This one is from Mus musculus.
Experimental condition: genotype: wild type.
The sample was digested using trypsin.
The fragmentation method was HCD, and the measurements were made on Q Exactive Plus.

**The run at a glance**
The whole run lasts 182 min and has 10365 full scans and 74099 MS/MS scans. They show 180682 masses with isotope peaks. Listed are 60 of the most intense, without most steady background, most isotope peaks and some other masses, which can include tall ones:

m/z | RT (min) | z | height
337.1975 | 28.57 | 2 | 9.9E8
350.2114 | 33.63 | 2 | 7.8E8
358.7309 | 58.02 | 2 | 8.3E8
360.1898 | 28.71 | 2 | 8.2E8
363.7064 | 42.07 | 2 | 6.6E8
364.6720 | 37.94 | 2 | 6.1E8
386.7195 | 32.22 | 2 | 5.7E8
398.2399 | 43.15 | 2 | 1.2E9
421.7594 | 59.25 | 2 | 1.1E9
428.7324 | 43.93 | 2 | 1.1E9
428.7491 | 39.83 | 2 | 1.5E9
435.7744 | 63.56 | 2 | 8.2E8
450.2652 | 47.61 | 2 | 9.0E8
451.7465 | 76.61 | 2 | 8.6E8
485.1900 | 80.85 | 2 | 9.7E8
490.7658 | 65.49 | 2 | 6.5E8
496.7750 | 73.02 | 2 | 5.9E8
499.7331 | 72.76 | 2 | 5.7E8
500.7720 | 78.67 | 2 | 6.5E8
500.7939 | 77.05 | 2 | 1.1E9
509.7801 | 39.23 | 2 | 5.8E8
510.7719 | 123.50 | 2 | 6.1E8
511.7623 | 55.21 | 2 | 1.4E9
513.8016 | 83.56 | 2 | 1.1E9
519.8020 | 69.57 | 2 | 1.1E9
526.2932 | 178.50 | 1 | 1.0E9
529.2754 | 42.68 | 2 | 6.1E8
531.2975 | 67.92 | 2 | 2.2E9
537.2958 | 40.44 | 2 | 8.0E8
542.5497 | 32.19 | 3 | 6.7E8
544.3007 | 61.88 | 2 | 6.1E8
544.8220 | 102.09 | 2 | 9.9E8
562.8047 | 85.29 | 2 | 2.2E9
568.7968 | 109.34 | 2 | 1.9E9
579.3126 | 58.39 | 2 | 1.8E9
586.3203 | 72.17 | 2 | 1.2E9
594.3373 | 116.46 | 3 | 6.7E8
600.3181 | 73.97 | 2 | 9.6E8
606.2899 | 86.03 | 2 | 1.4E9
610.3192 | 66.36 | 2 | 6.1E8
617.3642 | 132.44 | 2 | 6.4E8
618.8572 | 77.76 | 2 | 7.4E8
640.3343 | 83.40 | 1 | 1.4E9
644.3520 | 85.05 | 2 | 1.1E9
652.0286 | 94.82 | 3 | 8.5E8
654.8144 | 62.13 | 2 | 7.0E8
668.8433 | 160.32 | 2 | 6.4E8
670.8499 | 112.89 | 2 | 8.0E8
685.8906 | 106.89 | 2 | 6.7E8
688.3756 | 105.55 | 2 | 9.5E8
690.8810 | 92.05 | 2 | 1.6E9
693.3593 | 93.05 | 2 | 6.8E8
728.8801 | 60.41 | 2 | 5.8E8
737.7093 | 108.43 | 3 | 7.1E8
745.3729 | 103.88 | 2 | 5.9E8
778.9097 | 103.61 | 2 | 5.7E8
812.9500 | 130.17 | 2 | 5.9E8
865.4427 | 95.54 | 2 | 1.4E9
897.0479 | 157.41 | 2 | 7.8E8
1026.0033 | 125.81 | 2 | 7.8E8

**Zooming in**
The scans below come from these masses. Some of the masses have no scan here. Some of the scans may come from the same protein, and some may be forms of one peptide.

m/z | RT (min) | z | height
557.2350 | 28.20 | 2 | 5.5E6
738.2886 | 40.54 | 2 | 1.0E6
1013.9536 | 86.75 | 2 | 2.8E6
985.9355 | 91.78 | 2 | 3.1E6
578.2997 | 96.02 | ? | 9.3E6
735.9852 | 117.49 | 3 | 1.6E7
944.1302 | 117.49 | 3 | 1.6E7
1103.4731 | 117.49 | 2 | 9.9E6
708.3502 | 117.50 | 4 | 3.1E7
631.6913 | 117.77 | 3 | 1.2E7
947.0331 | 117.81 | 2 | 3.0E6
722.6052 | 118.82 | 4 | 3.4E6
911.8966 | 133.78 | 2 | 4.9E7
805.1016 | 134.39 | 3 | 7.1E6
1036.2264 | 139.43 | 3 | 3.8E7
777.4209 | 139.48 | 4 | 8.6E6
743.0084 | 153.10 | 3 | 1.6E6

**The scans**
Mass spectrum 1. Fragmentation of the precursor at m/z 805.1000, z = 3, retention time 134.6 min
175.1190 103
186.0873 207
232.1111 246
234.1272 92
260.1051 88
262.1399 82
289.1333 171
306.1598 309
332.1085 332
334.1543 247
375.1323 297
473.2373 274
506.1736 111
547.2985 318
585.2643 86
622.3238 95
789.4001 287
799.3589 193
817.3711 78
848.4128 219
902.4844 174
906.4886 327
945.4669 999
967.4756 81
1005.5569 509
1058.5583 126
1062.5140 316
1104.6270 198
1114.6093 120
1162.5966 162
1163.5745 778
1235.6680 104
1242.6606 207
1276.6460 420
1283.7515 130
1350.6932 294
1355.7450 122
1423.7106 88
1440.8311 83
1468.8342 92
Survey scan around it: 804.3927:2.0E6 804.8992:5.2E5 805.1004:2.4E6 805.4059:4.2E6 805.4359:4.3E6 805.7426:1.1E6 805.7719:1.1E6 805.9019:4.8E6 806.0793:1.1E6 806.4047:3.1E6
Peptide: NASTFINRPALGILPPENFVDK
Posterior probability: 90%
Runners-up: none found
Protein: 4-aminobutyrate aminotransferase, mitochondrial (Abat, P61922)
Labelled peaks: y8 945.47; y8++ 473.24; y7 848.41; b12 1242.66; b2 186.09; y9 1058.56; b13 1355.75; y20++ 1114.61; y5 622.32; b14 1468.83; internal-PPENF 585.26; a14 1440.83; y2 262.14

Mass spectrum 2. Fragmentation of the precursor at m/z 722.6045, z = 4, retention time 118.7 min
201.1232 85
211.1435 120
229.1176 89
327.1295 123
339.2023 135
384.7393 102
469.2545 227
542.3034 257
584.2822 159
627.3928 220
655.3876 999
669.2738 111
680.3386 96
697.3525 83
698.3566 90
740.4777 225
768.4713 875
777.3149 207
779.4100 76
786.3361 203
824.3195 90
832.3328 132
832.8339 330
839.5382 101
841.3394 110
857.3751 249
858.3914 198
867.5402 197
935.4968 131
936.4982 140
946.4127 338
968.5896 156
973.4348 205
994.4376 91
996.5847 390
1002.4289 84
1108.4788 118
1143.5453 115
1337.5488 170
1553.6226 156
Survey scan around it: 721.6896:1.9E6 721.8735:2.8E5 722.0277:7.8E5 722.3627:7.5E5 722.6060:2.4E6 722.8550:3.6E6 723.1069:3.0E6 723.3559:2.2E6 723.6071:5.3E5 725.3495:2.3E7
Peptide: [Carbamidomethyl]-RTVAGIIVEPIQSEGGDNHASDDFFR
Posterior probability: 60%
Runners-up: none found
Protein: 4-aminobutyrate aminotransferase, mitochondrial (Abat, P61922), if the peptide is right
Labelled peaks: b6 655.39; b7 768.47; b9 996.58; y17++ 946.41; y15-NH3++ 832.83; b5 542.30; y7 857.38; y3 469.25; a7 740.48; a6 627.39; y14++ 777.31; y6 786.34; b8 867.54; y12 1337.55; y4 584.28; y14 1553.62; a9 968.59; internal-PIQ 339.20; y15-H2O++ 832.33; internal-PI 211.14; y9 1108.48; y12++ 669.27; y15++ 841.34; b7++ 384.74; y8 994.44; internal-VE 229.12; internal-TV 201.12; y18-NH3++ 1002.43

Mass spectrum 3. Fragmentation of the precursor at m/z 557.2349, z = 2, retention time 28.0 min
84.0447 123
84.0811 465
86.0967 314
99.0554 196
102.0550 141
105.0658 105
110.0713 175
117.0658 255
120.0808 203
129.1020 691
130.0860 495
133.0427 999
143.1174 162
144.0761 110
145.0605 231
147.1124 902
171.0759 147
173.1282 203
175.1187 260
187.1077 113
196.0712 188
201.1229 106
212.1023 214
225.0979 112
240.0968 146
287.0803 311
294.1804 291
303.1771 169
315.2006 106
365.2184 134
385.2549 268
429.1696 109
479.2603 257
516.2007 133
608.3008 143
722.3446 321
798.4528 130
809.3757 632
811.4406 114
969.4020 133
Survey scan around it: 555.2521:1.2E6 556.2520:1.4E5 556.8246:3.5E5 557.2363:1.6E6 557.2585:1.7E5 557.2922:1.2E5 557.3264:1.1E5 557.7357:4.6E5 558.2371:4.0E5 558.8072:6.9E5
Peptide: GSC[Carbamidomethyl]SNENAFK
Posterior probability: 99%
Runners-up: none found
Protein: 4-aminobutyrate aminotransferase, mitochondrial (Abat, P61922)
Labelled peaks: immonium C(cam) 133.04; y1 147.11; y1-H2O 129.10; y7 809.38; y1-NH3 130.09; immonium K-NH3 84.08; y6 722.34; b3-H2O 287.08; y2 294.18; y4 479.26; a2 117.07; b2 145.06; immonium F 120.08; y5 608.30; immonium E 102.06; y3 365.22; y8 969.40; immonium E-H2O 84.04; internal-NENA 429.17

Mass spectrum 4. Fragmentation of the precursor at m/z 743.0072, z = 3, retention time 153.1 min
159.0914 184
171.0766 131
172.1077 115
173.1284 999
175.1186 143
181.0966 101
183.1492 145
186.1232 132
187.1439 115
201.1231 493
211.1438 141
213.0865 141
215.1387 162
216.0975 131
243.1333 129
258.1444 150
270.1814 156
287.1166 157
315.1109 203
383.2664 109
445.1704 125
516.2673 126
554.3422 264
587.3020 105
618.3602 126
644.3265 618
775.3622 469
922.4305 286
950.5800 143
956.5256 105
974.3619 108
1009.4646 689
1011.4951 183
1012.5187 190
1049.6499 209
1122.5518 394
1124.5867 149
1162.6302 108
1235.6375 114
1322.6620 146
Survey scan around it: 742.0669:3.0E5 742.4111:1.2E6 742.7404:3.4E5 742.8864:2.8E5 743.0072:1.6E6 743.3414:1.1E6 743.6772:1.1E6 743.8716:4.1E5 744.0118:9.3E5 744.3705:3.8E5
Peptide: QSPGC[Carbamidomethyl]PDYSILSFMGAFHGR
Posterior probability: 99%
Runners-up: none found
Protein: 4-aminobutyrate aminotransferase, mitochondrial (Abat, P61922)
Labelled peaks: y9 1009.46; y6 644.33; y7 775.36; y10 1122.55; y8 922.43; internal-PGC[Carbamidomethyl] 315.11; y12 1322.66; y1 175.12; b2 216.10; y4 516.27; y11 1235.64; b9-H2O 974.36; y5 587.30

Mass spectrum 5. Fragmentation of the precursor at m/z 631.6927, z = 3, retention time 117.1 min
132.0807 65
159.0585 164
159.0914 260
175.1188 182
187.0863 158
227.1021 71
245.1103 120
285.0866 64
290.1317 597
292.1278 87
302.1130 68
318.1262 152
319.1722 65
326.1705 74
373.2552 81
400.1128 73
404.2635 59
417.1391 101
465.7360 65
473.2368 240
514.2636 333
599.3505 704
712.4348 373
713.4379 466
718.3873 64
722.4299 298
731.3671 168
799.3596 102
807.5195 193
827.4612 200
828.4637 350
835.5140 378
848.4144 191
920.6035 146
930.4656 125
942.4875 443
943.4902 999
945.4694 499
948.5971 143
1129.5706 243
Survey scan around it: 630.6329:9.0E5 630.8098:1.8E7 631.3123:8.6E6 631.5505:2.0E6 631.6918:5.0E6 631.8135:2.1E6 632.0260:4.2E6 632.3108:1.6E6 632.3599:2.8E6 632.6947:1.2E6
Relative to scan 1, this peptide measures about 520.22 Da lighter. Recurring here: scan 1's y7, y8 and y8++. Moved by the same mass: that scan's b12 to 722.43 (b7 here), b13 to 835.51 (b8 here), b14 to 948.60 (b9 here).
Peptide: INRPALGILPPENFVDK
Posterior probability: 85%
Runners-up: none found
Protein: 4-aminobutyrate aminotransferase, mitochondrial (Abat, P61922)
Labelled peaks: y8 945.47; b8 835.51; b7 722.43; y8++ 473.24; a8 807.52; y7 848.41; a9 920.60; b9 948.60; y2-NH3 245.11

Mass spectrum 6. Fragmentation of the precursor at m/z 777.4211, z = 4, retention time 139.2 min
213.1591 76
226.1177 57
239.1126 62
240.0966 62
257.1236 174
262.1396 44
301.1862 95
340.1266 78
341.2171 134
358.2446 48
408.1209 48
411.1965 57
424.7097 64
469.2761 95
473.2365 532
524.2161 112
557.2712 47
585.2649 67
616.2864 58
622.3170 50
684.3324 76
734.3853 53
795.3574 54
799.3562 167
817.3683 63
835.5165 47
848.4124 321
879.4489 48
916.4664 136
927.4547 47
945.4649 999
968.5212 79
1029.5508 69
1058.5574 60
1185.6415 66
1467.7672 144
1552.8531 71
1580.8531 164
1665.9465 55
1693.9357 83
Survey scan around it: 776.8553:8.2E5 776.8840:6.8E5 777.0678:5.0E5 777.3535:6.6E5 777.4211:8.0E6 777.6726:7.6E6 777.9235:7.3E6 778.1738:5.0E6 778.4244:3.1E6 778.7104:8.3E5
Relative to scan 1, this peptide measures about 693.38 Da heavier. The peaks in common include that scan's y2, y5, y7, y8, y8++ and y9.
Peptide: LVQQPQNASTFINRPALGILPPENFVDK
Posterior probability: 90%
Runners-up: none found
Protein: 4-aminobutyrate aminotransferase, mitochondrial (Abat, P61922)
Labelled peaks: y8 945.46; y8++ 473.24; y7 848.41; internal-QQ 257.12; b3 341.22; b4 469.28; b18++ 968.52; internal-PPENFV 684.33; b2 213.16; internal-PPENF 585.26; y7++ 424.71; y9 1058.56; internal-QP 226.12; internal-PQNA 411.20; y5 622.32; y8-H2O 927.45; y2 262.14

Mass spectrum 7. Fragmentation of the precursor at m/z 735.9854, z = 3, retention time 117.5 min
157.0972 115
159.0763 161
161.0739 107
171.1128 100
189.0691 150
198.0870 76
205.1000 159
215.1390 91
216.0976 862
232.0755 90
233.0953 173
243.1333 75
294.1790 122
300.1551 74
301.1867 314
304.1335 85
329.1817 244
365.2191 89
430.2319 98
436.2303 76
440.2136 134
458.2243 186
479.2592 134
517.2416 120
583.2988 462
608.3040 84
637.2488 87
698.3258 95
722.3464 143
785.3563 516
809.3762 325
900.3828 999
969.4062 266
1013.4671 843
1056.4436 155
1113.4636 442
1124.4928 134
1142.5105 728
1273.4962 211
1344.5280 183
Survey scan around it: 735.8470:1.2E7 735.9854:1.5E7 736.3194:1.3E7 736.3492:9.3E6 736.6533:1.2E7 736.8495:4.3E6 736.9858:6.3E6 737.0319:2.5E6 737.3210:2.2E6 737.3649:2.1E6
Relative to scan 3, the neutral mass is about 1092.48 Da heavier. The peaks in common include scan 3's y2, y3, y4, y5, y6, y7 and y8.
Peptide: GMSQLITMAC[Carbamidomethyl]GSC[Carbamidomethyl]SNENAFK
Posterior probability: 99%
Runners-up: none found
Protein: 4-aminobutyrate aminotransferase, mitochondrial (Abat, P61922)
Labelled peaks: y10 1113.46; y7 809.38; y8 969.41; internal-SQL 329.18; y11 1273.50; y12 1344.53; y9 1056.44; b2 189.07; y6 722.35; y4 479.26; y2 294.18; b5 517.24; a2 161.07; y3 365.22; y11++ 637.25; internal-TMA 304.13; y5 608.30

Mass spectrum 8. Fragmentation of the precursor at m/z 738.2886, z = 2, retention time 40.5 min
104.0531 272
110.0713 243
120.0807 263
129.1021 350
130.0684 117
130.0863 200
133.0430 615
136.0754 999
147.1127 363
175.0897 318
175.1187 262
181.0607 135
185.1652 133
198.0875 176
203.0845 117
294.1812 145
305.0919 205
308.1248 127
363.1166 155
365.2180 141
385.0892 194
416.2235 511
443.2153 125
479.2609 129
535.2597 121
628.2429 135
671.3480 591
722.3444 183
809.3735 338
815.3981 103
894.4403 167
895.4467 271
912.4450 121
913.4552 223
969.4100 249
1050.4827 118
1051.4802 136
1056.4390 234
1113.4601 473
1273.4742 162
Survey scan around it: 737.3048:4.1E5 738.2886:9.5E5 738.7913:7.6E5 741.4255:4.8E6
Against scan 3, this peptide measures about 362.11 Da heavier. Recurring here: scan 3's y1, y2, y3, y4, y6, y7 and y8.
Peptide: MAC[Carbamidomethyl]GSC[Carbamidomethyl]SNENAFK
Posterior probability: 99%
Runners-up: none found
Protein: 4-aminobutyrate aminotransferase, mitochondrial (Abat, P61922)
Labelled peaks: immonium C(cam) 133.04; y10 1113.46; y1 147.11; y1-H2O 129.10; y7 809.37; a2 175.09; immonium M 104.05; immonium F 120.08; y8 969.41; y9 1056.44; internal-C[Carbamidomethyl]GS 305.09; y1-NH3 130.09; y6 722.34; b3 363.12; y2 294.18; y3 365.22; y11-H2O++ 628.24; y4 479.26; b2 203.08

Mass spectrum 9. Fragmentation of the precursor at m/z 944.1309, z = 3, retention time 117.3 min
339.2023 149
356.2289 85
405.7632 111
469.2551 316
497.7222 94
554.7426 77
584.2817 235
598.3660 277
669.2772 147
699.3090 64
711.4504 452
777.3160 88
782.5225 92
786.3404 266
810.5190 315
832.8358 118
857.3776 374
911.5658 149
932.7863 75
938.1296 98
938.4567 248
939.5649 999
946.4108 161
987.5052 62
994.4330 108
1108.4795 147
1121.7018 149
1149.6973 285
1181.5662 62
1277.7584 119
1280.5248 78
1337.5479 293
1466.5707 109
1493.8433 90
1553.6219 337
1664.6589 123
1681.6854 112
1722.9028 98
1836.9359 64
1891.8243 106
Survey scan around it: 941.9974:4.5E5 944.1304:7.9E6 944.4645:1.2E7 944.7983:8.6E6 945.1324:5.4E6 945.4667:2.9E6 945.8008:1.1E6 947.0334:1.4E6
Peptide: RTVAGIIVEPIQSEGGDNHASDDFFR
Posterior probability: 99%
Runners-up: none found
Protein: 4-aminobutyrate aminotransferase, mitochondrial (Abat, P61922)
Labelled peaks: b9 939.56; b7 711.45; y7 857.38; y14 1553.62; y3 469.26; b8 810.52; y12 1337.55; b11 1149.70; b6 598.37; y6 786.34; p-NH3+++ 938.46; y4 584.28; y17++ 946.41; internal-PIQ 339.20; a9 911.57; a11 1121.70; y12++ 669.28; y9 1108.48; y15-NH3 1664.66; b12 1277.76; y15-NH3++ 832.84; y15 1681.69; b8++ 405.76; y8 994.43; y17 1891.82; b17 1722.90; p-H2O+++ 938.13; y8++ 497.72; a8 782.52; b14 1493.84; y14++ 777.32; b7++ 356.23; y11 1280.52; y9++ 554.74; y5 699.31; b18 1836.94; b23++ 1181.57; b19++ 987.51

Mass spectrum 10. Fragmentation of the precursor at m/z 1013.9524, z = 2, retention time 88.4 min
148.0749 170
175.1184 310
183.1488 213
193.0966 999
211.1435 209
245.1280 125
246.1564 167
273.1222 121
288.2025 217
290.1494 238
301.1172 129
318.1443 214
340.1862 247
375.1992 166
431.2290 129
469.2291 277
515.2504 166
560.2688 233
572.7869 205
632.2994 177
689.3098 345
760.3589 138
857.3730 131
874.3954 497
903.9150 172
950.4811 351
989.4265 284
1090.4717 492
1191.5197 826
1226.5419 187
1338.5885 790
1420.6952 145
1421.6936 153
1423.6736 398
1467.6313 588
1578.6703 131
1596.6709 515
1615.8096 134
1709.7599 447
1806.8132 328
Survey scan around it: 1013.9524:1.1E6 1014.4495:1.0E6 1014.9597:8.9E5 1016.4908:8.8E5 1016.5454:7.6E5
Peptide: [Carbamidomethyl]-YPLEEFTTDNQQEEAR
Posterior probability: 80%
Runners-up: none found
Protein: 4-aminobutyrate aminotransferase, mitochondrial (Abat, P61922), if the peptide is right
Labelled peaks: a1 193.10; y10 1191.52; y11 1338.59; y12 1467.63; y13 1596.67; y7 874.40; y9 1090.47; y14 1709.76; b5 689.31; y15 1806.81; y1 175.12; y8 989.43; internal-PLEE 469.23; internal-PLE 340.19; a2 290.15; b4 560.27; b2 318.14; internal-PL-CO 183.15; internal-PL 211.14; y5 632.30; y15++ 903.92; y2 246.16; y3 375.20; y6 760.36; y7-NH3 857.37; y13-H2O 1578.67; b3 431.23

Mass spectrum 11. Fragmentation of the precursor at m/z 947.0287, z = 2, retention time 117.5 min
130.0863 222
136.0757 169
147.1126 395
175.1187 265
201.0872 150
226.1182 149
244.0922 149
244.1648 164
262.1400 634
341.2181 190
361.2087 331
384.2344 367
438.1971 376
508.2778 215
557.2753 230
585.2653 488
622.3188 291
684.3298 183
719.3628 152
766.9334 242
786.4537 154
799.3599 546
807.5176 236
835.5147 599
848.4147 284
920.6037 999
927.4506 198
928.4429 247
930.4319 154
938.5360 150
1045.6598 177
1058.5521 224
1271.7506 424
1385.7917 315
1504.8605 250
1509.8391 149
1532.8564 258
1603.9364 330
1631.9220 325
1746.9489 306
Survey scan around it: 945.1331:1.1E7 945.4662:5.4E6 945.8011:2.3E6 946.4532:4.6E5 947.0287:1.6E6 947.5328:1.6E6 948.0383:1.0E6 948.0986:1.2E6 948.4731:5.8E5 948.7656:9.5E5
Relative to scan 1, this peptide measures about 520.24 Da lighter. The peaks in common include that scan's y2, y5, y7 and y9. Moved by the same mass: that scan's b13 to 835.51 (b8 here).
Peptide: INRPALGILPPENFVDK
Posterior probability: 99%
Runners-up: none found
Protein: 4-aminobutyrate aminotransferase, mitochondrial (Abat, P61922)
Labelled peaks: y2 262.14; b8 835.51; internal-PPENF 585.27; b12 1271.75; y1 147.11; internal-PPEN 438.20; b3 384.23; y3 361.21; a15 1603.94; b15 1631.92; b13 1385.79; b16 1746.95; y5 622.32; y7 848.41; b14 1532.86; a14 1504.86; y8-NH3 928.44; b14++ 766.93; a8 807.52; y9 1058.55; y1-NH3 130.09; y4 508.28; y8-H2O 927.45; b10 1045.66; y14 1509.84; internal-EN 244.09

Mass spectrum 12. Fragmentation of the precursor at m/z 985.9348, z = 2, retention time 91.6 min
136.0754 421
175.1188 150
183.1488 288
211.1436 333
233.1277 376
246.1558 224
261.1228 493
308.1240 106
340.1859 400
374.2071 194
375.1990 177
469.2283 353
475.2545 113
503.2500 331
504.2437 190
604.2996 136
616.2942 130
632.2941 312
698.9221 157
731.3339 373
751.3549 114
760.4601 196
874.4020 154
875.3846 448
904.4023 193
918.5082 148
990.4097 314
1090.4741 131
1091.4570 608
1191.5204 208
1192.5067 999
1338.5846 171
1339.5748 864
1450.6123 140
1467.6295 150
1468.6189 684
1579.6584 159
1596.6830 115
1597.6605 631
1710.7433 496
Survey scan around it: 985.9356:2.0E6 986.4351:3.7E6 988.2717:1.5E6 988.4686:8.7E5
Peptide: YPLEEFTTDNQQ[Deamidated]EEAR
Posterior probability: 45%
Runners-up: YPLEEFTTDN[Deamidated]QQEEAR - 30%; YPLEEFTTDNQ[Deamidated]QEEAR - 25%
Positional isomers that this scan does not fully resolve.
Protein: 4-aminobutyrate aminotransferase, mitochondrial (Abat, P61922)
Labelled peaks (top candidate): y10 1192.51; y11 1339.57; y12 1468.62; y13 1597.66; y9 1091.46; y14 1710.74; b2 261.12; y7 875.38; immonium Y 136.08; internal-PLE 340.19; a2 233.13; internal-PLEE 469.23; internal-PL 211.14; b4 503.25; y8 990.41; b5 632.29; internal-PL-CO 183.15; y2 246.16; b3 374.21; y15++ 904.40; y4 504.24; y3 375.20; b11 1338.58; b12 1467.63; y1 175.12; b12-NH3 1450.61; a5 604.30; internal-PLEEF 616.29; b13 1596.68; a4 475.25

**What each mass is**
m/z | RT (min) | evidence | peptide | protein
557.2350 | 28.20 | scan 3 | GSC[Carbamidomethyl]SNENAFK | Abat
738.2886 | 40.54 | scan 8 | MAC[Carbamidomethyl]GSC[Carbamidomethyl]SNENAFK | Abat
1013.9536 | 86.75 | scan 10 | [Carbamidomethyl]-YPLEEFTTDNQQEEAR (uncertain) | Abat, if the peptide is right
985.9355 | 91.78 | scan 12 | YPLEEFTTDNQQ[Deamidated]EEAR (site uncertain) | Abat
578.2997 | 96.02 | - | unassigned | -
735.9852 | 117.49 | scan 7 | GMSQLITMAC[Carbamidomethyl]GSC[Carbamidomethyl]SNENAFK | Abat
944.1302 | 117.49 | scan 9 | RTVAGIIVEPIQSEGGDNHASDDFFR | Abat
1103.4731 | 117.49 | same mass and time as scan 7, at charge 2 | GMSQLITMAC[Carbamidomethyl]GSC[Carbamidomethyl]SNENAFK | Abat
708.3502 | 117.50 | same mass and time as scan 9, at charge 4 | RTVAGIIVEPIQSEGGDNHASDDFFR | Abat
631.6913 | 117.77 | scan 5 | INRPALGILPPENFVDK | Abat
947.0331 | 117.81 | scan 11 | INRPALGILPPENFVDK | Abat
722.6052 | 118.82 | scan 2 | [Carbamidomethyl]-RTVAGIIVEPIQSEGGDNHASDDFFR (uncertain) | Abat, if the peptide is right
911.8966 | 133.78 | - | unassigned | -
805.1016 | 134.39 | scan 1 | NASTFINRPALGILPPENFVDK | Abat
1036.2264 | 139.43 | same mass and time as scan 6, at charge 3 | LVQQPQNASTFINRPALGILPPENFVDK | Abat
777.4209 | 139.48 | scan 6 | LVQQPQNASTFINRPALGILPPENFVDK | Abat
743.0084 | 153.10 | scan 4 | QSPGC[Carbamidomethyl]PDYSILSFMGAFHGR | Abat

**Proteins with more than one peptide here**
- Scans 1, 3, 4, 5, 6, 7, 8, 9, 11 and 12: 9 peptides of 4-aminobutyrate aminotransferase, mitochondrial (Abat, P61922). These scans cover residues 115-142, 154-173, 201-220, 253-268 and 285-310 of its 500 residues. Scans 2 and 10 may belong here too.